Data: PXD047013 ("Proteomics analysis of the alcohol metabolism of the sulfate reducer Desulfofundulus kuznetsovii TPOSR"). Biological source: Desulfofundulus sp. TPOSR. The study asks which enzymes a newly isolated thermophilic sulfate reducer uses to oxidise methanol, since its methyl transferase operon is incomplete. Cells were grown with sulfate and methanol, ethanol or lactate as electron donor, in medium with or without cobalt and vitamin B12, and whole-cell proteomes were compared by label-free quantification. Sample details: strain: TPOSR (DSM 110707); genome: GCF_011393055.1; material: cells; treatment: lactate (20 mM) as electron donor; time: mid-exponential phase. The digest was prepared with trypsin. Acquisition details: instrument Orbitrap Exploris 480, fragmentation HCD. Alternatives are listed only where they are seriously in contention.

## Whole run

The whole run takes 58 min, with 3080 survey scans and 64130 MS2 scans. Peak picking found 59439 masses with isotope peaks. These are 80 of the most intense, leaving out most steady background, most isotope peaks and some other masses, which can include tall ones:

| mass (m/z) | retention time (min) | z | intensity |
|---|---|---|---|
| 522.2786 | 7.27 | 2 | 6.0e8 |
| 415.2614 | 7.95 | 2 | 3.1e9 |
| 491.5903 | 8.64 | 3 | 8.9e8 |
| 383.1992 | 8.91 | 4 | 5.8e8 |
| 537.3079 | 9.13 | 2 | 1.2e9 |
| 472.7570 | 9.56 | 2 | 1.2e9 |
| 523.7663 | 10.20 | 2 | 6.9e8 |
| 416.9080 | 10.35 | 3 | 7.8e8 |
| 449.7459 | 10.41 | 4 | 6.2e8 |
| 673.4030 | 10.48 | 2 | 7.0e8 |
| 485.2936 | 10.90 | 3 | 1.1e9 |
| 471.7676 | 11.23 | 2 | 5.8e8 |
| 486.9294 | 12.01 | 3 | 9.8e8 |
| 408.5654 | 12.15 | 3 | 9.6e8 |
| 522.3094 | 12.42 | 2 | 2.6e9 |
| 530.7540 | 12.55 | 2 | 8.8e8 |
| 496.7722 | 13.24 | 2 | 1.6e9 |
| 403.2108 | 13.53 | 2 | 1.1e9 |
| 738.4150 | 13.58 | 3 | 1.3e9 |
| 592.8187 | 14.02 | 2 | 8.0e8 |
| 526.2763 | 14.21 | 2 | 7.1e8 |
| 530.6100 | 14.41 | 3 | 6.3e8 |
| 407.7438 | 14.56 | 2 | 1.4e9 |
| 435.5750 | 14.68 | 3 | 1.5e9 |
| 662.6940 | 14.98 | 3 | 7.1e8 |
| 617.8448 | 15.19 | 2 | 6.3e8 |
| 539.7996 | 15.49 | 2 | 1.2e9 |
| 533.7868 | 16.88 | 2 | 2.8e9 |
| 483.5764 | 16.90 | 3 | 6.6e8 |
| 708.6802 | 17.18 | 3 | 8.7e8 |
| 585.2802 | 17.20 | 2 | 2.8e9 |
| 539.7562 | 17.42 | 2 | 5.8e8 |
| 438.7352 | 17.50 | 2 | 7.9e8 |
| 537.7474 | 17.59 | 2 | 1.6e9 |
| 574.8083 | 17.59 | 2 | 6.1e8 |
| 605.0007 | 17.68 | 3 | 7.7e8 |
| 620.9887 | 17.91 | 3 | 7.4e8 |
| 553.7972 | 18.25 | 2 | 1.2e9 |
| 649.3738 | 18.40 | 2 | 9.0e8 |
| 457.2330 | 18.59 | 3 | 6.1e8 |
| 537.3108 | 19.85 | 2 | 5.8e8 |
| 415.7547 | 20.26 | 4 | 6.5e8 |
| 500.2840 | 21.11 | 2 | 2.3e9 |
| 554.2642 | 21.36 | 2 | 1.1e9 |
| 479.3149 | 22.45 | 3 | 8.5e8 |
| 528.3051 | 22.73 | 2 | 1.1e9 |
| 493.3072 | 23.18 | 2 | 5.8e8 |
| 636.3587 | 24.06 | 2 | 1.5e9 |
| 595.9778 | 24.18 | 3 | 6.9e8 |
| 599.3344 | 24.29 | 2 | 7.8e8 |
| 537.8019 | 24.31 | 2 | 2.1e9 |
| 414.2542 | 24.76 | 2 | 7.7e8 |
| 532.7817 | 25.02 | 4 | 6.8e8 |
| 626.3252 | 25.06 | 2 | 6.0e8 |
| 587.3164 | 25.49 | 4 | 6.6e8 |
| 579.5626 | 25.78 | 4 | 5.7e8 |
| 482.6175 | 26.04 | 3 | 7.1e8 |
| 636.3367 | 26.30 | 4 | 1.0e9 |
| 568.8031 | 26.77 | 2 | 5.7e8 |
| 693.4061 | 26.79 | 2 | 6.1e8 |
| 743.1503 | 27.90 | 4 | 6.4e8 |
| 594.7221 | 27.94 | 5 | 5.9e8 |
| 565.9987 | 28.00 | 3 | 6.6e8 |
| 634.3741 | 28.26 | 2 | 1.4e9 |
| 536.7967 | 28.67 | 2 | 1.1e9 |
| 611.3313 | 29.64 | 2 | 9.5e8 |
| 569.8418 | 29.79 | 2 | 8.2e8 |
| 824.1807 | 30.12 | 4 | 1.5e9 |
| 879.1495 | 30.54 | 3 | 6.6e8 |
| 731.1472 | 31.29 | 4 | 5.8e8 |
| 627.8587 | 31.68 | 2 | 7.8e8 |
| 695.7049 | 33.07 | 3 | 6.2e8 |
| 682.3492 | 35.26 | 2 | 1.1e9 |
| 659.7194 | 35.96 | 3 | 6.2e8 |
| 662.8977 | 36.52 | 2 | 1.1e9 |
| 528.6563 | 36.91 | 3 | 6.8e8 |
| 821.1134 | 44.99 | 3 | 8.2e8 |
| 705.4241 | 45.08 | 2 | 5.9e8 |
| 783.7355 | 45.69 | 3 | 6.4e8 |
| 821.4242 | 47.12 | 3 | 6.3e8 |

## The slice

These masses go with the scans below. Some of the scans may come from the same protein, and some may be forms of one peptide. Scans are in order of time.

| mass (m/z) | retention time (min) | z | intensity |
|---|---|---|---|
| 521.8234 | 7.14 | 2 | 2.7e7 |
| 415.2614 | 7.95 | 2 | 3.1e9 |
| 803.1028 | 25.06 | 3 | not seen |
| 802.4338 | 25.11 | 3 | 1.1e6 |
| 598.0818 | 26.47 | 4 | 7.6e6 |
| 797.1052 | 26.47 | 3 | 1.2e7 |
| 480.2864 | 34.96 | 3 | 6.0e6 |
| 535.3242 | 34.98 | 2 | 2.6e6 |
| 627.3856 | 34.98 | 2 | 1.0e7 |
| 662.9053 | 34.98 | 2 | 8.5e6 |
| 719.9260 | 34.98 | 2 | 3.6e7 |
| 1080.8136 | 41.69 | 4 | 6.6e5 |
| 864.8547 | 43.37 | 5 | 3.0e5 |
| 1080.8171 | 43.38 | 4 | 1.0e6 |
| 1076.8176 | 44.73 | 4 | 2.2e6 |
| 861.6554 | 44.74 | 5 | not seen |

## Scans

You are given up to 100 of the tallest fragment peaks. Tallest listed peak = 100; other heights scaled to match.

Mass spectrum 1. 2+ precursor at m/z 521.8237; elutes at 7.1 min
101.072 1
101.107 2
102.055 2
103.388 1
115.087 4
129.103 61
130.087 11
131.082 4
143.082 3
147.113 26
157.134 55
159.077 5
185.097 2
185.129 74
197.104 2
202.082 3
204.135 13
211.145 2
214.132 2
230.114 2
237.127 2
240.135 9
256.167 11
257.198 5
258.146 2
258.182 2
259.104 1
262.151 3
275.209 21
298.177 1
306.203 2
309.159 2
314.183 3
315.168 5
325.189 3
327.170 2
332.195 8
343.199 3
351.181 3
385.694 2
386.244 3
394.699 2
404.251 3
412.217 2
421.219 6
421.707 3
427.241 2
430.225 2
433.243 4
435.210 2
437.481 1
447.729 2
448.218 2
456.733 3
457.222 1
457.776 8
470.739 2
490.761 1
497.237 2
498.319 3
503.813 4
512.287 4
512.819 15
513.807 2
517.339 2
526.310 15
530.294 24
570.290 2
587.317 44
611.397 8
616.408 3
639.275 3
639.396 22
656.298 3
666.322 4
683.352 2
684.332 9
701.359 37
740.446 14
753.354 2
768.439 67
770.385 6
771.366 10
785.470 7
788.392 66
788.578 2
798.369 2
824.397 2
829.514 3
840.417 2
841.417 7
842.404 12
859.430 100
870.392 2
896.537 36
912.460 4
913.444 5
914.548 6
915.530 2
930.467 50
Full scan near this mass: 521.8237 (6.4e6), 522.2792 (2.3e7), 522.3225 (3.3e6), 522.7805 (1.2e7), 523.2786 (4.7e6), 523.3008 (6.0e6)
Assigned peaks:
| m/z | ion |
|---|---|
| 768.439 | b(7) |
| 129.103 | y(1)-18 |
| 896.537 | b(8) |
| 147.113 | y(1) |
| 639.396 | b(6) |
| 275.209 | y(2) |
| 512.819 | precursor-18^2 |
| 526.310 | b(5) |
| 740.446 | a(7) |
| 130.087 | y(1)-17 |
| 611.397 | a(6) |
| 257.198 | y(2)-18 |
| 498.319 | a(5) |
| 386.244 | y(3)-18 |
| 829.514 | y(7) |
| 616.408 | y(5) |
| 404.251 | y(3) |
| 197.104 | b(2)-17 |
| 427.241 | b(4) |
| 102.055 | E immonium |
| 517.339 | y(4) |
| 101.107 | K immonium |
| 214.132 | b(2) |
| 258.182 | y(2)-17 |
Sequence: GRNVVLEKK (99%)
From: Chaperonin GroEL (groEL, A0A1M6E6S5, Desulfofundulus thermosubterraneus)
Likely also present: LAASNGPTQGK, charge 2, m/z 522.28; its peaks: b(2) 185.129, y(2) 204.135, b(3) 256.167, y(3) 332.195, b(4) 343.199, y(4) 433.243, y(5) 530.294, y(6) 587.317, y(7) 701.359, y(8) 788.392, y(9) 859.430, y(10) 930.467

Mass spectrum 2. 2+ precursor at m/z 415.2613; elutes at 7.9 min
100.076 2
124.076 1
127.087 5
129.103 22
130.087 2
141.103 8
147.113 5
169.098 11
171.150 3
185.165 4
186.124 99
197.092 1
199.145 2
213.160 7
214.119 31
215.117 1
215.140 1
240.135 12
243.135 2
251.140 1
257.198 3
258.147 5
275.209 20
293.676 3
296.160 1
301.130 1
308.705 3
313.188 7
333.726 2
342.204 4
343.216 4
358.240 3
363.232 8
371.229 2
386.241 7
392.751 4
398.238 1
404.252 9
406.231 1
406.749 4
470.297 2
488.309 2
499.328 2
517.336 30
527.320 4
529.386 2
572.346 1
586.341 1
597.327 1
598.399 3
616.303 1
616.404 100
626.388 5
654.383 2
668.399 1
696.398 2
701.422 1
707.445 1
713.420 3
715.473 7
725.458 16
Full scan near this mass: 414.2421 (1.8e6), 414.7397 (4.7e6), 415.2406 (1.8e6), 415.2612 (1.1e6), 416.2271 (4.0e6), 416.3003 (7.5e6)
Relative to scan 1, this peptide measures about 213.12 Da lighter. Recurring here: scan 1's y(1), y(2), y(3), y(4) and y(5). Shifted by that mass: that scan's b(4) to 214.119 (b(2) here), b(5) to 313.188 (b(3) here).
Assigned peaks:
| m/z | ion |
|---|---|
| 616.404 | y(5) |
| 186.124 | a(2) |
| 214.119 | b(2) |
| 517.336 | y(4) |
| 129.103 | y(1)-18 |
| 275.209 | y(2) |
| 240.135 | int EK-18 |
| 404.252 | y(3) |
| 313.188 | b(3) |
| 386.241 | y(3)-18 |
| 715.473 | y(6) |
| 213.160 | int VL |
| 147.113 | y(1) |
| 258.147 | int EK |
| 342.204 | int VLE |
| 185.165 | int VL-28 |
| 406.749 | precursor-17^2 |
| 358.240 | y(6)^2 |
| 171.150 | int VV-28 |
| 257.198 | y(2)-18 |
| 598.399 | y(5)-18 |
| 308.705 | y(5)^2 |
| 470.297 | int VLEK |
| 371.229 | int LEK |
| 130.087 | y(1)-17 |
| 499.328 | y(4)-18 |
| 199.145 | int VV |
| 243.135 | int LE |
| 215.140 | int LE-28 |
| 197.092 | b(2)-17 |
| 296.160 | b(3)-17 |
Sequence: NVVLEKK (99%)
From: Chaperonin GroEL (groEL, A0A1M6E6S5, Desulfofundulus thermosubterraneus)

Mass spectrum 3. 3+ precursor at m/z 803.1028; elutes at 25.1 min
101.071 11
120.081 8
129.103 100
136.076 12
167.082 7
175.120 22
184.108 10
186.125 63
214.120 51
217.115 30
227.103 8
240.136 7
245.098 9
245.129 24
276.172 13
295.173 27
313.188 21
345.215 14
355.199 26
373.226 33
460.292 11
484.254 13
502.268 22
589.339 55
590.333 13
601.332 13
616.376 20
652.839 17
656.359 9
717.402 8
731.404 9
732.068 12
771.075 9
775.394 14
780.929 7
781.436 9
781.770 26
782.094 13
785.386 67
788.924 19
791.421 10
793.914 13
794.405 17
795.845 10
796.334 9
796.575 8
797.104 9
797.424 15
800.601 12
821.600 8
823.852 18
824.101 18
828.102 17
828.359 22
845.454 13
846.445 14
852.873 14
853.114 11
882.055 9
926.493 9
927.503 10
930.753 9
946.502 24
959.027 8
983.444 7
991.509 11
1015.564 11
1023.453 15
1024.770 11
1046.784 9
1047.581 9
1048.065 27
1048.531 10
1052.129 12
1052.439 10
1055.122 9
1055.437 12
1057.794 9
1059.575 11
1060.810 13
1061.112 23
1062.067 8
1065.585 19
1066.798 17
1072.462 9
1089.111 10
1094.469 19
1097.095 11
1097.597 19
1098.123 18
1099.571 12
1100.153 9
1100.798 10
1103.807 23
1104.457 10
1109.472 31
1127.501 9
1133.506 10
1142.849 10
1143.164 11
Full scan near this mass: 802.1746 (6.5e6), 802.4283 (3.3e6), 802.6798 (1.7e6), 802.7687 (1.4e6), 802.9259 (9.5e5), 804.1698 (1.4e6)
Assigned peaks:
| m/z | ion |
|---|---|
| 186.125 | a(2) |
| 214.120 | b(2) |
| 295.173 | b(3)-18 |
| 946.502 | y(9) |
| 175.120 | y(1) |
| 313.188 | b(3) |
| 616.376 | y(6) |
| 845.454 | y(8) |
| 460.292 | y(4) |
| 1059.575 | y(10) |
| 781.436 | b(14)^2 isotope |
| 731.404 | y(7) |
| 120.081 | F immonium |
| 780.929 | b(14)^2 |
Sequence: NVVLEKKFGSPM[+15.9949]ITNDGVTIAR via the M+2 peak (85%)
From: Chaperonin GroEL (groEL, A0A1M6E6S5, Desulfofundulus thermosubterraneus)

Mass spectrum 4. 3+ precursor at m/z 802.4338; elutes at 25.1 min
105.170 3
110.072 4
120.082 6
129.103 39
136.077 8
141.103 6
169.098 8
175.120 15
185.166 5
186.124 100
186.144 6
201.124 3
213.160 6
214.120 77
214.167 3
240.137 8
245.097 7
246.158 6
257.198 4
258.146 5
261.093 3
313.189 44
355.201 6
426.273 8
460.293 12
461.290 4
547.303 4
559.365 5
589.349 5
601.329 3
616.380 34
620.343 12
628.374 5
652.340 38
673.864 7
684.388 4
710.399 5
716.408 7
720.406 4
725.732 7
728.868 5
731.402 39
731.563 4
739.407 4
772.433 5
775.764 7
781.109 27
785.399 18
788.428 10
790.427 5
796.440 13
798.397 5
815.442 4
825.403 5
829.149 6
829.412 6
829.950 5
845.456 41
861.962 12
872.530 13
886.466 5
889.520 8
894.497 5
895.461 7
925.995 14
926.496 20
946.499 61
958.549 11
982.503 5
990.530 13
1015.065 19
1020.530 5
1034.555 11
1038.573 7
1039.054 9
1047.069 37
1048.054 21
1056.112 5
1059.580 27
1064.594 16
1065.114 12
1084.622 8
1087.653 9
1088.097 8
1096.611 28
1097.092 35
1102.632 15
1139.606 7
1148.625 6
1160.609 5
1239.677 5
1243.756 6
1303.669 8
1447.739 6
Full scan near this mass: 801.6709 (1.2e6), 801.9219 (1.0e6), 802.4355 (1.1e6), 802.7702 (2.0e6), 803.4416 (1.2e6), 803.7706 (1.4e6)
Against scan 2, the neutral mass is about 1575.77 Da heavier. The peaks in common include scan 2's b(2) and b(3). Shifted by that mass, divided by the ion's charge: that scan's y(5)^2 to 1096.611 (y(20)^2 here).
Assigned peaks:
| m/z | ion |
|---|---|
| 186.124 | a(2) |
| 214.120 | b(2) |
| 946.499 | y(9) |
| 313.189 | b(3) |
| 845.456 | y(8) |
| 731.402 | y(7) |
| 652.340 | y(12)^2 |
| 1047.069 | y(19)^2 |
| 616.380 | y(6) |
| 1096.611 | y(20)^2 |
| 1059.580 | y(10) |
| 781.109 | precursor-64^3 |
| 926.496 | y(17)^2 isotope |
| 1015.065 | y(19)-64^2 |
| 1064.594 | y(20)-64^2 |
| 1102.632 | b(10) |
| 175.120 | y(1) |
| 925.995 | y(17)^2 |
| 796.440 | precursor-18^3 |
| 990.530 | y(18)^2 |
| 460.293 | y(4) |
| 861.962 | y(16)^2 |
| 620.343 | y(12)-64^2 |
| 1084.622 | b(10)-18 |
| 1088.097 | y(20)-17^2 |
| 426.273 | b(4) |
| 1303.669 | y(12) |
| 240.137 | int EK-18 |
| 895.461 | b(16)^2 |
| 245.097 | int PM[+15.9949] |
| 673.864 | b(12)^2 |
| 1447.739 | y(14) |
| 120.082 | F immonium |
| 246.158 | y(2) |
| 213.160 | int VL |
| 1239.677 | y(12)-64 |
| 258.146 | int EK |
| 559.365 | y(5) |
| 886.466 | b(16)-18^2 |
| 185.166 | int VL-28 |
| 829.950 | y(16)-64^2 |
| 461.290 | int KKFG |
| 257.198 | int KK |
| 201.124 | int VT |
Sequence: NVVLEKKFGSPM[+15.9949]ITNDGVTIAR (99%)
From: Chaperonin GroEL (groEL, A0A1M6E6S5, Desulfofundulus thermosubterraneus)

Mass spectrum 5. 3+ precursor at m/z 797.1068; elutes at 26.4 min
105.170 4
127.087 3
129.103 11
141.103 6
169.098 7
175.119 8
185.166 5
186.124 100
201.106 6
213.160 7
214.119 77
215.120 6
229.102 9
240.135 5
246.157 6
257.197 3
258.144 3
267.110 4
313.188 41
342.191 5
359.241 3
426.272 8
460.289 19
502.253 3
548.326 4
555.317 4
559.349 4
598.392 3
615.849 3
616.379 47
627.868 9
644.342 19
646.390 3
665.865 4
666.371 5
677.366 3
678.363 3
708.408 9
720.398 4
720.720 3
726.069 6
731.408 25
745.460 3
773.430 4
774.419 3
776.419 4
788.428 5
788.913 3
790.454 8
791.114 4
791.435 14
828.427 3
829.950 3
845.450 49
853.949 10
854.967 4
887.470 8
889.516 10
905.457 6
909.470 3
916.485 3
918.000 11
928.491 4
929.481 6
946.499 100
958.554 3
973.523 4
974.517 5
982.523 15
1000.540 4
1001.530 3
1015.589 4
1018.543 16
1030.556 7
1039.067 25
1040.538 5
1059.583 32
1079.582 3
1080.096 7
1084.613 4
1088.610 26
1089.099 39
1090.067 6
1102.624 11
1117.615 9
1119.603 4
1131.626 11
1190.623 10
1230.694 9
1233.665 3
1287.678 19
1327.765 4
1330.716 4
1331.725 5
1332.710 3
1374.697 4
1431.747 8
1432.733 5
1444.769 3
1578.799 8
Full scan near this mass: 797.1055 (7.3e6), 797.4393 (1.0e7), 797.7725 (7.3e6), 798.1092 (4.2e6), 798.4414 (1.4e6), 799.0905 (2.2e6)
Against scan 4, the neutral mass is about 15.98 Da lighter. The peaks in common include that scan's y(1), y(2), y(4), y(6), y(7), y(8), y(9) and y(10). Moved by the same mass, divided by the ion's charge: that scan's b(12)^2 to 665.865, b(16)^2 to 887.470, y(12) to 1287.678, y(12)^2 to 644.342, y(17)^2 to 918.000.
Assigned peaks:
| m/z | ion |
|---|---|
| 186.124 | a(2) |
| 946.499 | y(9) |
| 214.119 | b(2) |
| 845.450 | y(8) |
| 616.379 | y(6) |
| 313.188 | b(3) |
| 1059.583 | y(10) |
| 731.408 | y(7) |
| 1039.067 | y(19)^2 |
| 644.342 | y(12)^2 |
| 460.289 | y(4) |
| 1287.678 | y(12) |
| 982.523 | y(18)^2 |
| 791.435 | precursor-17^3 |
| 1102.624 | b(10) |
| 918.000 | y(17)^2 |
| 1190.623 | y(11) |
| 853.949 | y(16)^2 |
| 229.102 | int PM |
| 175.119 | y(1) |
| 887.470 | b(16)^2 |
| 426.272 | b(4) |
| 1578.799 | y(15) |
| 213.160 | int VL |
| 1030.556 | y(19)-17^2 |
| 929.481 | y(9)-17 |
| 215.120 | b(2) isotope |
| 246.157 | y(2) |
| 201.106 | int PM-28 |
| 726.069 | y(20)^3 |
| 185.166 | int VL-28 |
| 1331.725 | b(12) isotope |
| 240.135 | int EK-18 |
| 666.371 | b(12)^2 isotope |
| 973.523 | y(18)-18^2 |
| 555.317 | b(5) |
| 665.865 | b(12)^2 |
| 928.491 | y(9)-18 |
| 1330.716 | b(12) |
| 1084.613 | b(10)-18 |
| 1015.589 | b(9) |
| 1374.697 | y(13) |
| 359.241 | y(3) |
| 828.427 | y(8)-17 |
| 258.144 | int EK |
| 829.950 | b(15)^2 |
| 257.197 | int KK |
| 1079.582 | y(20)-18^2 |
Sequence: NVVLEKKFGSPMITNDGVTIAR (99%)
From: Chaperonin GroEL (groEL, A0A1M6E6S5, Desulfofundulus thermosubterraneus)

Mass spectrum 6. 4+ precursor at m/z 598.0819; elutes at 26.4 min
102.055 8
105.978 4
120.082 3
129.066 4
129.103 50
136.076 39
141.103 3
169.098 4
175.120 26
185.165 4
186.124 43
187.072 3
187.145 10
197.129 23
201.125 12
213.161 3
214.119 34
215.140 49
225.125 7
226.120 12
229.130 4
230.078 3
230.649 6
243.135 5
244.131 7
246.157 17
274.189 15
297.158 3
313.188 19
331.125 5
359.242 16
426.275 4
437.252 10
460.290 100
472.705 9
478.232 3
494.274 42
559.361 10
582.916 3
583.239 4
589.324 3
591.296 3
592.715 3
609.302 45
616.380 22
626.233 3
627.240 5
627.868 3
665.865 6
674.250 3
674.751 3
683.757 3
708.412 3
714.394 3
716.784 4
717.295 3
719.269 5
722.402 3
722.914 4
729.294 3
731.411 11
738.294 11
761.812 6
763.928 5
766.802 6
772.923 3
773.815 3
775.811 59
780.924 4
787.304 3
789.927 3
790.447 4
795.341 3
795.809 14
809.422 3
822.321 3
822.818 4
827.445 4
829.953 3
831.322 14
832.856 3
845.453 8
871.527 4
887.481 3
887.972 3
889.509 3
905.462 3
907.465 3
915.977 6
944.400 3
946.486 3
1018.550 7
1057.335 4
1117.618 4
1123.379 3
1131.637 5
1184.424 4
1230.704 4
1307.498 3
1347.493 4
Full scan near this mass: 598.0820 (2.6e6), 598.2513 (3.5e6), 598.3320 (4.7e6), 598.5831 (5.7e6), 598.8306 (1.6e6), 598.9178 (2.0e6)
The same neutral mass as scan 5, at another charge and at about the same time. The peaks in common include scan 5's b(15)^2, y(1), y(2), y(3), y(4), y(6), y(7) and y(8).
Assigned peaks:
| m/z | ion |
|---|---|
| 460.290 | y(4) |
| 186.124 | a(2) |
| 214.119 | b(2) |
| 175.120 | y(1) |
| 616.380 | y(6) |
| 313.188 | b(3) |
| 246.157 | y(2) |
| 359.242 | y(3) |
| 731.411 | y(7) |
| 559.361 | y(5) |
| 102.055 | E immonium |
| 845.453 | y(8) |
| 665.865 | b(12)^2 |
| 915.977 | b(17)^2 |
| 230.649 | y(4)^2 |
| 763.928 | b(14)-18^2 |
| 331.125 | int TND |
| 426.275 | b(4) |
| 229.130 | y(2)-17 |
| 827.445 | y(8)-18 |
| 722.402 | b(13)^2 |
| 120.082 | F immonium |
| 829.953 | b(15)^2 |
| 907.465 | b(17)-17^2 |
Sequence: NVVLEKKFGSPMITNDGVTIAR (99%)
From: Chaperonin GroEL (groEL, A0A1M6E6S5, Desulfofundulus thermosubterraneus)

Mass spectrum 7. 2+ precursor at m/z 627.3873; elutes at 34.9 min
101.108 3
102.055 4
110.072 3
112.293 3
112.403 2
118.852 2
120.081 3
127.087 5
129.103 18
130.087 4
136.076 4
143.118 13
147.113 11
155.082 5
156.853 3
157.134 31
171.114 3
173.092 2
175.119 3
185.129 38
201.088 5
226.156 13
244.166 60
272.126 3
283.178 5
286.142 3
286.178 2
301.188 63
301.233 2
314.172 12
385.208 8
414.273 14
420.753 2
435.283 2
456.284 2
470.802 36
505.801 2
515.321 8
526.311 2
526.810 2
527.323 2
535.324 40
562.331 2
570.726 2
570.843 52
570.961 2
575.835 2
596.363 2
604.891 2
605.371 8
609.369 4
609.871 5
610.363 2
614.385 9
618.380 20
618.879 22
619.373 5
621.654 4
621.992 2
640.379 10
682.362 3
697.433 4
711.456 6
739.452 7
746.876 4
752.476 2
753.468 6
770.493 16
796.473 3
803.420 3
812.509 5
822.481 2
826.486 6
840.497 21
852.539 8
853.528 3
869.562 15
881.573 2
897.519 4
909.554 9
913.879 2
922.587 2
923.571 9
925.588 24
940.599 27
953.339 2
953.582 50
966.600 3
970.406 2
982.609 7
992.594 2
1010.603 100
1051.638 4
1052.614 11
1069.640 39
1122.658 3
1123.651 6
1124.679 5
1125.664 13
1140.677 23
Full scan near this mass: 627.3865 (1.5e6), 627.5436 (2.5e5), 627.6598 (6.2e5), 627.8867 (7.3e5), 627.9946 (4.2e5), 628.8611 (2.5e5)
Assigned peaks:
| m/z | ion |
|---|---|
| 1010.603 | b(10) |
| 301.188 | y(3) |
| 244.166 | y(2) |
| 570.843 | y(11)^2 |
| 953.582 | b(9) |
| 535.324 | y(10)^2 |
| 1069.640 | y(10) |
| 185.129 | b(2) |
| 470.802 | y(9)^2 |
| 157.134 | a(2) |
| 940.599 | y(9) |
| 925.588 | a(9) |
| 1140.677 | y(11) |
| 618.879 | precursor-18^2 isotope |
| 840.497 | b(8) |
| 618.380 | precursor-18^2 |
| 129.103 | y(1)-18 |
| 770.493 | y(7) |
| 869.562 | y(8) |
| 414.273 | y(4) |
| 226.156 | y(2)-18 |
| 143.118 | int AV-28 |
| 314.172 | b(3) |
| 147.113 | y(1) |
| 1052.614 | y(10)-17 |
| 640.379 | b(6) |
| 614.385 | y(6) |
| 923.571 | y(9)-17 |
| 515.321 | y(5) |
| 852.539 | y(8)-17 |
| 385.208 | b(4) |
| 982.609 | a(10) |
| 739.452 | b(7) |
| 1123.651 | y(11)-17 |
| 711.456 | a(7) |
| 753.468 | y(7)-17 |
| 155.082 | int GP |
| 201.088 | int AE |
| 283.178 | y(3)-18 |
| 127.087 | int GP-28 |
| 130.087 | y(1)-17 |
| 102.055 | E immonium |
| 1051.638 | y(10)-18 |
| 272.126 | int AEA |
| 171.114 | int AV |
| 1122.658 | y(11)-18 |
| 101.108 | K immonium |
| 526.810 | y(10)-17^2 |
| 822.481 | b(8)-18 |
| 562.331 | y(11)-17^2 |
| 420.753 | b(8)^2 |
| 286.178 | a(3) |
| 992.594 | b(10)-18 |
| 922.587 | y(9)-18 |
| 173.092 | int AE-28 |
| 752.476 | y(7)-18 |
| 505.801 | b(10)^2 |
| 435.283 | y(8)^2 |
Sequence: LAEAVRVTLGPK (99%)
From: Chaperonin GroEL (groEL, A0A1M6E6S5, Desulfofundulus thermosubterraneus)

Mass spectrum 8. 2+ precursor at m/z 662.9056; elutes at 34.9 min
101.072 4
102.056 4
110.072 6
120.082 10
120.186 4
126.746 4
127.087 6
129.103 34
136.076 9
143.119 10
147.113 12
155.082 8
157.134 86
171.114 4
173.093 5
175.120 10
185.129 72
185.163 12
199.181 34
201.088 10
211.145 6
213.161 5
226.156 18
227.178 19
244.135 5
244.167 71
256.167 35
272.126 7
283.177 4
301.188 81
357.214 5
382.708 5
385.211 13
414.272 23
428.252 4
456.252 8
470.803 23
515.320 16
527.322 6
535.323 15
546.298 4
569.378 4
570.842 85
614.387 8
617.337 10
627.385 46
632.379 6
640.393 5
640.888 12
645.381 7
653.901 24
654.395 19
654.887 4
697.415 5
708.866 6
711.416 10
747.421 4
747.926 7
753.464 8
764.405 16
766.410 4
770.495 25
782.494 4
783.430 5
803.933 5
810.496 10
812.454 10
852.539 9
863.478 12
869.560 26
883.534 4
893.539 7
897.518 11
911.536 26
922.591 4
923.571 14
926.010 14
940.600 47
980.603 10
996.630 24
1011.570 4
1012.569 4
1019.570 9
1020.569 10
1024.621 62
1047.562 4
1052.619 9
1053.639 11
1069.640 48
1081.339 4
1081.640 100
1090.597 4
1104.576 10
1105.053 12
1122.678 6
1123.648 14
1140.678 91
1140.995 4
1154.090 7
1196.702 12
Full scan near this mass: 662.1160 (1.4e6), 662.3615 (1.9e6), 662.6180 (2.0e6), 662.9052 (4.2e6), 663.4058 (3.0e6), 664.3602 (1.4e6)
Against scan 7, this peptide measures about 71.04 Da heavier. The two peak together, so the shorter may have broken off the longer in the ion source. The peaks in common include scan 7's y(7), y(8), y(9), y(9)^2, y(10), y(10)^2, y(11) and y(11)^2. Shifted by that mass: scan 7's b(2) to 256.167 (b(3) here), b(3) to 385.211 (b(4) here), b(4) to 456.252 (b(5) here), b(6) to 711.416 (b(7) here), b(8) to 911.536 (b(9) here).
Assigned peaks:
| m/z | ion |
|---|---|
| 1081.640 | b(11) |
| 1140.678 | y(11) |
| 157.134 | a(2) |
| 570.842 | y(11)^2 |
| 301.188 | y(3) |
| 185.129 | b(2) |
| 244.167 | y(2) |
| 1024.621 | b(10) |
| 1069.640 | y(10) |
| 940.600 | y(9) |
| 627.385 | y(12)^2 |
| 256.167 | b(3) |
| 129.103 | y(1)-18 |
| 869.560 | y(8) |
| 911.536 | b(9) |
| 770.495 | y(7) |
| 653.901 | precursor-18^2 |
| 996.630 | a(10) |
| 470.803 | y(9)^2 |
| 414.272 | y(4) |
| 654.395 | precursor-17^2 |
| 226.156 | y(2)-18 |
| 515.320 | y(5) |
| 535.323 | y(10)^2 |
| 1123.648 | y(11)-17 |
| 923.571 | y(9)-17 |
| 385.211 | b(4) |
| 147.113 | y(1) |
| 1053.639 | a(11) |
| 201.088 | int AE |
| 711.416 | b(7) |
| 143.119 | int AV-28 |
| 852.539 | y(8)-17 |
| 1052.619 | y(10)-17 |
| 456.252 | b(5) |
| 753.464 | y(7)-17 |
| 614.387 | y(6) |
| 155.082 | int GP |
| 272.126 | int AEA |
| 127.087 | int GP-28 |
| 173.093 | int AE-28 |
| 357.214 | a(4) |
| 102.056 | E immonium |
| 283.177 | y(3)-18 |
| 883.534 | a(9) |
| 171.114 | int AV |
| 428.252 | a(5) |
| 922.591 | y(9)-18 |
Sequence: ALAEAVRVTLGPK (99%)
From: Chaperonin GroEL (groEL, A0A1M6E6S5, Desulfofundulus thermosubterraneus)

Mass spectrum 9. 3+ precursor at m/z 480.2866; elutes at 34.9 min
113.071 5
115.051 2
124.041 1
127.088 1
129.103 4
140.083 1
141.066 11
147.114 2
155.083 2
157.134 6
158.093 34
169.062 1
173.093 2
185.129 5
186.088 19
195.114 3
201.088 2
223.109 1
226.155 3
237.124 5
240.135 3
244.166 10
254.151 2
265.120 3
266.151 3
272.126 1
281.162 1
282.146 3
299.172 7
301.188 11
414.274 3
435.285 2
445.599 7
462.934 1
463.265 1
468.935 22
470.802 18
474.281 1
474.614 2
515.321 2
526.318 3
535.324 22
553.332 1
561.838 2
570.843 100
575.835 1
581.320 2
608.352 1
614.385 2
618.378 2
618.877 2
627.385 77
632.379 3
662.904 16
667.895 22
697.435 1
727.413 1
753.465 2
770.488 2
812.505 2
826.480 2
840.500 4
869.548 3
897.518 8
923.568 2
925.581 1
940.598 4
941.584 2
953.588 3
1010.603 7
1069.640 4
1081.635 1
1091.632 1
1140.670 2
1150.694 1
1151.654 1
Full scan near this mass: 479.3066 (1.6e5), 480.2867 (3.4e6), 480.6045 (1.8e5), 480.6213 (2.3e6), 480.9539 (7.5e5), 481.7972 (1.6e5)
Against scan 8, the neutral mass is about 114.04 Da heavier. The two peak together, so the shorter may have broken off the longer in the ion source. The peaks in common include that scan's y(7), y(9), y(9)^2, y(10), y(10)^2, y(11), y(11)^2 and y(12)^2. Moved by the same mass: that scan's b(2) to 299.172 (b(3) here).
Assigned peaks:
| m/z | ion |
|---|---|
| 570.843 | y(11)^2 |
| 627.385 | y(12)^2 |
| 158.093 | a(2) |
| 535.324 | y(10)^2 |
| 186.088 | b(2) |
| 470.802 | y(9)^2 |
| 662.904 | y(13)^2 |
| 301.188 | y(3) |
| 244.166 | y(2) |
| 299.172 | b(3) |
| 157.134 | int AL-28 |
| 185.129 | int AL |
| 1069.640 | y(10) |
| 129.103 | y(1)-18 |
| 940.598 | y(9) |
| 226.155 | y(2)-18 |
| 526.318 | y(10)-18^2 |
| 282.146 | b(3)-17 |
| 414.274 | y(4) |
| 201.088 | int AE |
| 1140.670 | y(11) |
| 515.321 | y(5) |
| 435.285 | y(8)^2 |
| 770.488 | y(7) |
| 561.838 | y(11)-18^2 |
| 147.114 | y(1) |
| 618.877 | y(12)-17^2 |
| 618.378 | y(12)-18^2 |
| 923.568 | y(9)-17 |
| 614.385 | y(6) |
| 753.465 | y(7)-17 |
| 474.614 | precursor-17^3 |
| 173.093 | int AE-28 |
| 155.083 | int GP |
| 169.062 | b(2)-17 |
| 281.162 | b(3)-18 |
| 474.281 | precursor-18^3 |
| 272.126 | int AEA |
| 127.088 | int GP-28 |
Sequence: NALAEAVRVTLGPK (99%)
From: Chaperonin GroEL (groEL, A0A1M6E6S5, Desulfofundulus thermosubterraneus)

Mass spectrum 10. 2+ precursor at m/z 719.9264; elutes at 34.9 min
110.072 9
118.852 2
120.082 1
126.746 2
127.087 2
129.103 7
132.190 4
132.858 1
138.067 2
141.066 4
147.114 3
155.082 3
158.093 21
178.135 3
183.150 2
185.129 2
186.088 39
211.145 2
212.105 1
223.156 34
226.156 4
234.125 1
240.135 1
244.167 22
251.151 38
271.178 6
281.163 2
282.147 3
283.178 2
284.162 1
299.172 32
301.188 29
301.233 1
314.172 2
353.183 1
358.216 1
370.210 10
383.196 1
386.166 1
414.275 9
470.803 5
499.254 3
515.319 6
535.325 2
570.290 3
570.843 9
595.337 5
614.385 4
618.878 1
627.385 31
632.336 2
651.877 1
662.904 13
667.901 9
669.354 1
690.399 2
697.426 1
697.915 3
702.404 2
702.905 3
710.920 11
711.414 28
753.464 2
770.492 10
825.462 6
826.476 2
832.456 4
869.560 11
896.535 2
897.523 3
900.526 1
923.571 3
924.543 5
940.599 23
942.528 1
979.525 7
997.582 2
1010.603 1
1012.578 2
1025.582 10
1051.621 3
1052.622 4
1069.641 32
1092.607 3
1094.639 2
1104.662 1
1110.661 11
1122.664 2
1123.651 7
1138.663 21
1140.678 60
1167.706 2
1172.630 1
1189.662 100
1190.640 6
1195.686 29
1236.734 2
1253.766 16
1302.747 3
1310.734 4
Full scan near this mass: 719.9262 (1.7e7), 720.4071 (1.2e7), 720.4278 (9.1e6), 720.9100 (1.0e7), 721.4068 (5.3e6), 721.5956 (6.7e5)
The same neutral mass as scan 9, at another charge and at about the same time. Recurring here: that scan's y(9), y(9)^2, y(10), y(10)^2, y(11), y(11)^2, y(12)^2 and y(13)^2.
Assigned peaks:
| m/z | ion |
|---|---|
| 1140.678 | y(11) |
| 186.088 | b(2) |
| 299.172 | b(3) |
| 1069.641 | y(10) |
| 627.385 | y(12)^2 |
| 1195.686 | b(12) |
| 301.188 | y(3) |
| 711.414 | precursor-17^2 |
| 940.599 | y(9) |
| 244.167 | y(2) |
| 1138.663 | b(11) |
| 158.093 | a(2) |
| 1253.766 | y(12) |
| 662.904 | y(13)^2 |
| 869.560 | y(8) |
| 1110.661 | a(11) |
| 710.920 | precursor-18^2 |
| 1025.582 | b(10) |
| 770.492 | y(7) |
| 370.210 | b(4) |
| 570.843 | y(11)^2 |
| 414.275 | y(4) |
| 129.103 | y(1)-18 |
| 1123.651 | y(11)-17 |
| 515.319 | y(5) |
| 825.462 | b(8) |
| 271.178 | a(3) |
| 470.803 | y(9)^2 |
| 614.385 | y(6) |
| 1052.622 | y(10)-17 |
| 226.156 | y(2)-18 |
| 499.254 | b(5) |
| 923.571 | y(9)-17 |
| 570.290 | b(6) |
| 1051.621 | y(10)-18 |
| 282.147 | b(3)-17 |
| 147.114 | y(1) |
| 155.082 | int GP |
| 314.172 | int LAE |
| 1236.734 | y(12)-17 |
| 1122.664 | y(11)-18 |
| 283.178 | y(3)-18 |
| 753.464 | y(7)-17 |
| 185.129 | int AL |
| 535.325 | y(10)^2 |
| 997.582 | a(10) |
| 281.163 | b(3)-18 |
| 127.087 | int GP-28 |
| 618.878 | y(12)-17^2 |
| 284.162 | y(3)-17 |
| 353.183 | b(4)-17 |
| 669.354 | b(7) |
Sequence: NALAEAVRVTLGPK (99%)
From: Chaperonin GroEL (groEL, A0A1M6E6S5, Desulfofundulus thermosubterraneus)

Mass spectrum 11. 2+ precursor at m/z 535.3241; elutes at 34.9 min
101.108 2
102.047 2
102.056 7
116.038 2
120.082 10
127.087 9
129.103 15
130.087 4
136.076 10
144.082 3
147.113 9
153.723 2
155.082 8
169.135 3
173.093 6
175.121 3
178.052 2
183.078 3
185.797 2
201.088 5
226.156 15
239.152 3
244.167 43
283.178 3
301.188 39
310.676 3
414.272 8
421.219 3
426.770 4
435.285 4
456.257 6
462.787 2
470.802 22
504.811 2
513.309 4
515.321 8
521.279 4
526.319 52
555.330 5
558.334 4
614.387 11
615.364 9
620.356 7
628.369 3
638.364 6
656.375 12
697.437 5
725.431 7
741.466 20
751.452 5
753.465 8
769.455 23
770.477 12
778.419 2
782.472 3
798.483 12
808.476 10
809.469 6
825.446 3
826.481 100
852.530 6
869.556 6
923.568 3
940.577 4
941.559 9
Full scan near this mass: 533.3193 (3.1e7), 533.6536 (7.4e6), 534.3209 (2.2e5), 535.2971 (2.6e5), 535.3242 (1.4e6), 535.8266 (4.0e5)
Relative to scan 7, this peptide measures about 184.13 Da lighter. The two peak together, so the shorter may have broken off the longer in the ion source. The peaks in common include that scan's y(2), y(3), y(4), y(5), y(6), y(8), y(8)^2 and y(9)^2. Moved by the same mass: that scan's b(4) to 201.088 (b(2) here), b(6) to 456.257 (b(4) here), b(7) to 555.330 (b(5) here), b(8) to 656.375 (b(6) here), b(9) to 769.455 (b(7) here).
Assigned peaks:
| m/z | ion |
|---|---|
| 826.481 | b(8) |
| 526.319 | precursor-18^2 |
| 244.167 | y(2) |
| 301.188 | y(3) |
| 769.455 | b(7) |
| 470.802 | y(9)^2 |
| 741.466 | a(7) |
| 226.156 | y(2)-18 |
| 129.103 | y(1)-18 |
| 656.375 | b(6) |
| 798.483 | a(8) |
| 614.387 | y(6) |
| 808.476 | b(8)-18 |
| 147.113 | y(1) |
| 127.087 | int GP-28 |
| 753.465 | y(7)-17 |
| 155.082 | int GP |
| 515.321 | y(5) |
| 414.272 | y(4) |
| 102.056 | a(1) |
| 456.257 | b(4) |
| 173.093 | a(2) |
| 638.364 | b(6)-18 |
| 852.530 | y(8)-17 |
| 869.556 | y(8) |
| 555.330 | b(5) |
| 201.088 | b(2) |
| 751.452 | b(7)-18 |
| 426.770 | y(8)-17^2 |
| 435.285 | y(8)^2 |
| 130.087 | y(1)-17 |
| 283.178 | y(3)-18 |
| 923.568 | y(9)-17 |
| 183.078 | b(2)-18 |
| 101.108 | K immonium |
Sequence: EAVRVTLGPK (99%)
From: Chaperonin GroEL (groEL, A0A1M6E6S5, Desulfofundulus thermosubterraneus)

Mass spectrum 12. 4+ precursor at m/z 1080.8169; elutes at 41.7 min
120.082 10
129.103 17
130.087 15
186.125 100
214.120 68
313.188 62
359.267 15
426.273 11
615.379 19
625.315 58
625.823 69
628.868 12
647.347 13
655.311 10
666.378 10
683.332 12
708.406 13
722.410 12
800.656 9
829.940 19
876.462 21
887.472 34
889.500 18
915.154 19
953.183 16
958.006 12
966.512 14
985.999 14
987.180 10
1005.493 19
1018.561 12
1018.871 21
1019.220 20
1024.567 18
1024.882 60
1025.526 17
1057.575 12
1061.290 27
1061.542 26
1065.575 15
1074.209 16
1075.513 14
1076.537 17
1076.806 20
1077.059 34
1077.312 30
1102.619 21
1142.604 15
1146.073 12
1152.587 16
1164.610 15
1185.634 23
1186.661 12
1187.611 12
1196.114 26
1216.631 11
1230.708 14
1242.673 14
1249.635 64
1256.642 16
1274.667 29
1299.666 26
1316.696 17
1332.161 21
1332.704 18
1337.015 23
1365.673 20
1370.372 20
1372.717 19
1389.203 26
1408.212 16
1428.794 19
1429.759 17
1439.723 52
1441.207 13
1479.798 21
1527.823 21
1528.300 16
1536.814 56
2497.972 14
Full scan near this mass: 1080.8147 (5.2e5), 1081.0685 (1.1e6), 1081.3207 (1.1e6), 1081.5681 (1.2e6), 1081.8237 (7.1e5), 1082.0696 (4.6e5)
Relative to scan 4, the neutral mass is about 1914.96 Da heavier. The peaks in common include scan 4's b(2), b(3), b(4) and b(10).
Assigned peaks:
| m/z | ion |
|---|---|
| 186.125 | a(2) |
| 214.120 | b(2) |
| 1249.635 | y(11) |
| 313.188 | b(3) |
| 625.315 | y(11)^2 |
| 887.472 | b(16)^2 |
| 1196.114 | y(21)^2 |
| 1185.634 | y(11)-64 |
| 1102.619 | b(10) |
| 1527.823 | b(14)-17 |
| 876.462 | y(8) |
| 1005.493 | y(9) |
| 615.379 | y(6) |
| 829.940 | b(15)^2 |
| 1076.537 | precursor-17^4 |
| 129.103 | y(1)-18 |
| 1152.587 | y(10) |
| 130.087 | y(1)-17 |
| 359.267 | y(3) |
| 722.410 | b(13)^2 |
| 1187.611 | y(21)-17^2 |
| 426.273 | b(4) |
| 666.378 | b(6)-17 |
| 120.082 | F immonium |
Sequence: NVVLEKKFGSPMITNDGVTIAREIELTDPFENM[+15.9949]GAQLVK (90%)
From: Chaperonin GroEL (groEL, A0A1M6E6S5, Desulfofundulus thermosubterraneus)

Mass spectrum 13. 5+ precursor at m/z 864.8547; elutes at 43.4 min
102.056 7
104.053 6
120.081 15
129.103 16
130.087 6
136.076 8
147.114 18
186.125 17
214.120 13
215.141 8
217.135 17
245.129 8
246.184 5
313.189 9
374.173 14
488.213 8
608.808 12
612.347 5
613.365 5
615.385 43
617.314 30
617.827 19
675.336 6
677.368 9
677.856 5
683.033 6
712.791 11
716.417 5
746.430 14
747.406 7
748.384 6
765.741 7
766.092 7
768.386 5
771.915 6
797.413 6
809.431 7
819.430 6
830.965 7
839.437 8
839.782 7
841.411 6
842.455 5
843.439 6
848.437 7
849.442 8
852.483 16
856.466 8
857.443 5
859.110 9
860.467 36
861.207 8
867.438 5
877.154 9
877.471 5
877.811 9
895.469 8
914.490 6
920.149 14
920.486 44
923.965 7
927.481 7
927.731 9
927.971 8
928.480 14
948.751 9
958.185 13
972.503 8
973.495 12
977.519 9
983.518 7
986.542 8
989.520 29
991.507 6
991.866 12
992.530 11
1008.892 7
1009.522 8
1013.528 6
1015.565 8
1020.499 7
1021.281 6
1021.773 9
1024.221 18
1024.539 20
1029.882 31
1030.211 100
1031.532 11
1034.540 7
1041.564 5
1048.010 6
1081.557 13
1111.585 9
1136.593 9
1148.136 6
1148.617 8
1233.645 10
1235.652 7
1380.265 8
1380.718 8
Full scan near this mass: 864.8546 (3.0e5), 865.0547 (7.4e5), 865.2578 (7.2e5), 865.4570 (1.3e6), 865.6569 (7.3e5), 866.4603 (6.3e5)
Same neutral mass as scan 12, at another charge, but 2 min later. A modification may sit on another residue here, which would move the fragments between the two sites. The peaks in common include that scan's b(2), b(3) and y(6).
Assigned peaks:
| m/z | ion |
|---|---|
| 1030.211 | b(28)^3 isotope |
| 615.385 | y(6) |
| 860.467 | y(8) |
| 1029.882 | b(28)^3 |
| 617.314 | y(11)^2 |
| 989.520 | y(9) |
| 147.114 | y(1) |
| 186.125 | a(2) |
| 129.103 | y(1)-18 |
| 120.081 | F immonium |
| 374.173 | int PFE |
| 746.430 | y(7) |
| 920.149 | b(25)^3 |
| 214.120 | b(2) |
| 973.495 | b(18)^2 |
| 608.808 | y(11)-17^2 |
| 1233.645 | y(11) |
| 313.189 | b(3) |
| 877.154 | b(24)^3 |
| 1136.593 | y(10) |
| 972.503 | y(9)-17 |
| 1380.718 | y(25)^2 |
| 895.469 | b(16)^2 |
| 839.437 | b(23)^3 |
| 923.965 | b(17)^2 |
| 102.056 | E immonium |
| 104.053 | M immonium |
| 130.087 | y(1)-17 |
| 771.915 | b(14)-18^2 |
| 683.033 | b(19)^3 |
| 843.439 | y(8)-17 |
| 246.184 | y(2) |
Sequence: NVVLEKKFGSPM[+15.9949]ITNDGVTIAREIELTDPFENMGAQLVK (90%)
From: Chaperonin GroEL (groEL, A0A1M6E6S5, Desulfofundulus thermosubterraneus)

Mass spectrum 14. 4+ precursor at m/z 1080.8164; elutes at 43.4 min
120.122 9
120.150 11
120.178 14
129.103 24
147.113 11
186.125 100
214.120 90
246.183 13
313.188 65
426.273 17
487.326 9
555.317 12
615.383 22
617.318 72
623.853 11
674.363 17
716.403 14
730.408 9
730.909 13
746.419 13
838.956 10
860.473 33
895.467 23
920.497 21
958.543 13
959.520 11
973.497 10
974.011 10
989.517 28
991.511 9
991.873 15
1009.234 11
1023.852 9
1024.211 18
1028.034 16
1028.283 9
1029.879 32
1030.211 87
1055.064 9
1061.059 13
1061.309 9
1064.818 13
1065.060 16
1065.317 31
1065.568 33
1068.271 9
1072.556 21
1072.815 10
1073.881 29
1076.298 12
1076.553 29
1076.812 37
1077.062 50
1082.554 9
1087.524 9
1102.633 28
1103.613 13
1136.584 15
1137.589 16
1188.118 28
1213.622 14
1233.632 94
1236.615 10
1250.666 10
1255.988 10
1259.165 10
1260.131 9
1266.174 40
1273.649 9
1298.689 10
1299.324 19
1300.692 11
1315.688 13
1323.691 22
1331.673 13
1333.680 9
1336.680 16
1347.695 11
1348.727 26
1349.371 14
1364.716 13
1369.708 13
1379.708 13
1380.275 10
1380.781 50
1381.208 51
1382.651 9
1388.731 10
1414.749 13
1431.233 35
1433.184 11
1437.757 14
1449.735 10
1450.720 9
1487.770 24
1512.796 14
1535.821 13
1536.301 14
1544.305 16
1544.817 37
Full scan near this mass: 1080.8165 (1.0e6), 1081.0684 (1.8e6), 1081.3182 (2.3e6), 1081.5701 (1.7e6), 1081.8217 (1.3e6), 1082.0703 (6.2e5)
The same neutral mass as scan 13, in a different charge state and at about the same time. Recurring here: scan 13's y(2), y(6), y(7), y(8), y(9), y(10), y(11) and y(11)^2.
Assigned peaks:
| m/z | ion |
|---|---|
| 186.125 | a(2) |
| 1233.632 | y(11) |
| 214.120 | b(2) |
| 1030.211 | b(28)^3 isotope |
| 617.318 | y(11)^2 |
| 313.188 | b(3) |
| 1077.062 | precursor-17^4 2nd isotope |
| 1266.174 | y(23)^2 |
| 1544.817 | b(28)^2 isotope |
| 1076.812 | precursor-17^4 isotope |
| 1431.233 | y(26)^2 |
| 1065.568 | precursor-64^4 3rd isotope |
| 860.473 | y(8) |
| 1029.879 | b(28)^3 |
| 1065.317 | precursor-64^4 2nd isotope |
| 1076.553 | precursor-17^4 |
| 1188.118 | y(21)^2 |
| 989.517 | y(9) |
| 1102.633 | b(10) |
| 129.103 | y(1)-18 |
| 1487.770 | y(27)^2 |
| 895.467 | b(16)^2 |
| 1323.691 | y(24)^2 |
| 615.383 | y(6) |
| 1072.556 | y(19)-17^2 |
| 426.273 | b(4) |
| 1544.305 | b(28)^2 |
| 1137.589 | y(20)^2 |
| 1065.060 | precursor-64^4 isotope |
| 1336.680 | y(36)^3 |
| 1136.584 | y(10) |
| 1535.821 | b(28)-17^2 |
| 246.183 | y(2) |
| 1369.708 | y(37)^3 |
| 1379.708 | b(25)^2 |
| 730.909 | b(13)^2 isotope |
| 746.419 | y(7) |
| 1064.818 | precursor-64^4 |
| 555.317 | b(5) |
| 1076.298 | precursor-18^4 |
| 147.113 | y(1) |
| 1255.988 | y(34)^3 |
| 973.497 | b(18)^2 |
| 730.408 | b(13)^2 |
| 487.326 | y(4) |
Sequence: NVVLEKKFGSPM[+15.9949]ITNDGVTIAREIELTDPFENMGAQLVK (99%)
From: Chaperonin GroEL (groEL, A0A1M6E6S5, Desulfofundulus thermosubterraneus)

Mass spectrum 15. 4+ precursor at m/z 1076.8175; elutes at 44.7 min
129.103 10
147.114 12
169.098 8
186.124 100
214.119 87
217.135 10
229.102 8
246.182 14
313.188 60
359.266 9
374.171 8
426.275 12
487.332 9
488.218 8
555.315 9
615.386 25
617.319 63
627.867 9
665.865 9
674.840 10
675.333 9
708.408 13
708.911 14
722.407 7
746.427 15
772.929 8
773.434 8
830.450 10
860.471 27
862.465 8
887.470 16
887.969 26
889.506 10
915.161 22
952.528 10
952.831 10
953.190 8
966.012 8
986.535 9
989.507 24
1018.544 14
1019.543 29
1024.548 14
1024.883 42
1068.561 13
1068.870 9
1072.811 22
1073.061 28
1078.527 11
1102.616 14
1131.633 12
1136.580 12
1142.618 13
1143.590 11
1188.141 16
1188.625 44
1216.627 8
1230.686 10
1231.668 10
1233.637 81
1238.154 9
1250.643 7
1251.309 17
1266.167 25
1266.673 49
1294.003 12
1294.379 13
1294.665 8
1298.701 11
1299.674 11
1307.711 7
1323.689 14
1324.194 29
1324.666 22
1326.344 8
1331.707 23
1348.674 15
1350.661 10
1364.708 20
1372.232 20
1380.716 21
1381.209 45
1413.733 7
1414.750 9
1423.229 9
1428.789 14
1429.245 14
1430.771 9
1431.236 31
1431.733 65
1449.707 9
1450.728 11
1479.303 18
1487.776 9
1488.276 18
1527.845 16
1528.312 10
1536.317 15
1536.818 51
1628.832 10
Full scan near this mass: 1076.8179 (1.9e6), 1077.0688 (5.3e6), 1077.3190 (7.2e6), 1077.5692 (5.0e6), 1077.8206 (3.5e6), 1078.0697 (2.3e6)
Against scan 14, the neutral mass is about 16.00 Da lighter. The peaks in common include scan 14's y(10), y(11), y(11)^2, y(21)^2, y(23)^2, y(24)^2, y(26)^2 and y(27)^2. Shifted by that mass, divided by the ion's charge: scan 14's b(13)^2 to 722.407, b(16)^2 to 887.470, b(28)^2 to 1536.317, b(28)^3 to 1024.548, y(34)^3 to 1250.643.
Assigned peaks:
| m/z | ion |
|---|---|
| 186.124 | a(2) |
| 214.119 | b(2) |
| 1233.637 | y(11) |
| 1431.733 | y(26)^2 isotope |
| 617.319 | y(11)^2 |
| 313.188 | b(3) |
| 1536.818 | b(28)^2 isotope |
| 1266.673 | y(23)^2 isotope |
| 1381.209 | y(25)^2 isotope |
| 1024.883 | b(28)^3 isotope |
| 1431.236 | y(26)^2 |
| 1324.194 | y(24)^2 isotope |
| 860.471 | y(8) |
| 887.969 | b(16)^2 isotope |
| 615.386 | y(6) |
| 1266.167 | y(23)^2 |
| 989.507 | y(9) |
| 1380.716 | y(25)^2 |
| 1488.276 | y(27)^2 isotope |
| 887.470 | b(16)^2 |
| 1188.141 | y(21)^2 |
| 1527.845 | b(14)-17 |
| 1536.317 | b(28)^2 |
| 746.427 | y(7) |
| 1348.674 | y(12) |
| 1024.548 | b(28)^3 |
| 246.182 | y(2) |
| 1102.616 | b(10) |
| 1323.689 | y(24)^2 |
| 1136.580 | y(10) |
| 426.275 | b(4) |
| 147.114 | y(1) |
| 1298.701 | b(24)-17^2 |
| 129.103 | y(1)-18 |
| 674.840 | y(12)^2 |
| 952.528 | b(26)^3 |
| 487.332 | y(4) |
| 359.266 | y(3) |
| 665.865 | b(12)^2 |
| 555.315 | b(5) |
| 1449.707 | y(13) |
| 1487.776 | y(27)^2 |
| 773.434 | b(14)^2 isotope |
| 229.102 | int PM |
| 374.171 | int PFE |
| 1216.627 | y(11)-17 |
| 488.218 | int PFEN |
| 772.929 | b(14)^2 |
| 1250.643 | y(34)^3 |
| 722.407 | b(13)^2 |
Sequence: NVVLEKKFGSPMITNDGVTIAREIELTDPFENMGAQLVK (99%)
From: Chaperonin GroEL (groEL, A0A1M6E6S5, Desulfofundulus thermosubterraneus)

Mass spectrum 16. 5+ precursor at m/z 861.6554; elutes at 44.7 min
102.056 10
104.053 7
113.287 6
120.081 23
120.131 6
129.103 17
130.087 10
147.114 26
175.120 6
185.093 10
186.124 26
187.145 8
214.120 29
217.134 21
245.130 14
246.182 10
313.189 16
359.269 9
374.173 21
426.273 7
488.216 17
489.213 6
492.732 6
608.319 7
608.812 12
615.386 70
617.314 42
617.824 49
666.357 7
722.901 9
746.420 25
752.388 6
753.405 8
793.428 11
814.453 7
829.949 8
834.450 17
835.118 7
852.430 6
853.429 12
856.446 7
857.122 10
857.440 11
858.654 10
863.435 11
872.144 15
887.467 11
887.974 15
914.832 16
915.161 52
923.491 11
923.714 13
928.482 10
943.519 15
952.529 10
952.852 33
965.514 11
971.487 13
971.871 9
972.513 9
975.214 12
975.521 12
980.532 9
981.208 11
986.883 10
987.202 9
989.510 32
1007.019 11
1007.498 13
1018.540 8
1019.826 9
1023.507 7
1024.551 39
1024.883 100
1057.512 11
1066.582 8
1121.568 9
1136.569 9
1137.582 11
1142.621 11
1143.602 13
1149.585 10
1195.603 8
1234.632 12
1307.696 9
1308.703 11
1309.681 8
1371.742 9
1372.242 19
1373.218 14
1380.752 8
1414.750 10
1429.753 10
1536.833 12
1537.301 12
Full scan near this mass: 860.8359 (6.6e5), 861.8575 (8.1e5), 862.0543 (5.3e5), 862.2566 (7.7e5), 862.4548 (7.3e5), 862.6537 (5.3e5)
The same neutral mass as scan 15, at another charge and at about the same time. Shared peaks include that scan's y(1), y(2), y(3), y(6), y(7), y(9), y(10) and y(11)^2.
Assigned peaks:
| m/z | ion |
|---|---|
| 1024.883 | b(28)^3 isotope |
| 615.386 | y(6) |
| 617.314 | y(11)^2 |
| 1024.551 | b(28)^3 |
| 989.510 | y(9) |
| 214.120 | b(2) |
| 147.114 | y(1) |
| 186.124 | a(2) |
| 746.420 | y(7) |
| 120.081 | F immonium |
| 374.173 | int PFE |
| 1372.242 | b(25)^2 isotope |
| 488.216 | int PFEN |
| 129.103 | y(1)-18 |
| 313.189 | b(3) |
| 914.832 | b(25)^3 |
| 887.974 | b(16)^2 isotope |
| 971.487 | y(9)-18 |
| 608.812 | y(11)-17^2 |
| 887.467 | b(16)^2 |
| 1007.019 | b(19)-18^2 |
| 965.514 | b(18)^2 |
| 1137.582 | y(20)^2 |
| 130.087 | y(1)-17 |
| 246.182 | y(2) |
| 102.056 | E immonium |
| 952.529 | b(26)^3 |
| 1371.742 | b(25)^2 |
| 1136.569 | y(10) |
| 359.269 | y(3) |
| 829.949 | b(15)^2 |
| 608.319 | y(11)-18^2 |
| 104.053 | M immonium |
| 426.273 | b(4) |
Sequence: NVVLEKKFGSPMITNDGVTIAREIELTDPFENMGAQLVK (90%)
From: Chaperonin GroEL (groEL, A0A1M6E6S5, Desulfofundulus thermosubterraneus)

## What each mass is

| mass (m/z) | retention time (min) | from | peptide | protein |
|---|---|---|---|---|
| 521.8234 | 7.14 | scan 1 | GRNVVLEKK | groEL |
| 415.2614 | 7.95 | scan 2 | NVVLEKK | groEL |
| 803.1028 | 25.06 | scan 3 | NVVLEKKFGSPM[+15.9949]ITNDGVTIAR via the M+2 peak | groEL |
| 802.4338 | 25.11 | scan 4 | NVVLEKKFGSPM[+15.9949]ITNDGVTIAR | groEL |
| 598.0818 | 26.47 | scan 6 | NVVLEKKFGSPMITNDGVTIAR | groEL |
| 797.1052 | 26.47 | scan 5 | NVVLEKKFGSPMITNDGVTIAR | groEL |
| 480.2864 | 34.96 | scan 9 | NALAEAVRVTLGPK | groEL |
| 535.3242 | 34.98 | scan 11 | EAVRVTLGPK | groEL |
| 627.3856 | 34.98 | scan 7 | LAEAVRVTLGPK | groEL |
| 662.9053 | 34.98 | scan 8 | ALAEAVRVTLGPK | groEL |
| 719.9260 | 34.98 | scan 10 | NALAEAVRVTLGPK | groEL |
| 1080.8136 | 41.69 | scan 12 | NVVLEKKFGSPMITNDGVTIAREIELTDPFENM[+15.9949]GAQLVK | groEL |
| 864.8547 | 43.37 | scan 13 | NVVLEKKFGSPM[+15.9949]ITNDGVTIAREIELTDPFENMGAQLVK | groEL |
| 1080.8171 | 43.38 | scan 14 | NVVLEKKFGSPM[+15.9949]ITNDGVTIAREIELTDPFENMGAQLVK | groEL |
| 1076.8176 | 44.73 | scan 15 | NVVLEKKFGSPMITNDGVTIAREIELTDPFENMGAQLVK | groEL |
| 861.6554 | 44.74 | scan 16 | NVVLEKKFGSPMITNDGVTIAREIELTDPFENMGAQLVK | groEL |

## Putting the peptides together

- Scans 1, 2, 3, 4, 5, 6, 7, 8, 9, 10, 11, 12, 13, 14, 15 and 16: 8 peptides of Chaperonin GroEL (groEL, A0A1M6E6S5, Desulfofundulus thermosubterraneus). These scans cover residues 21-75 of its 539 residues.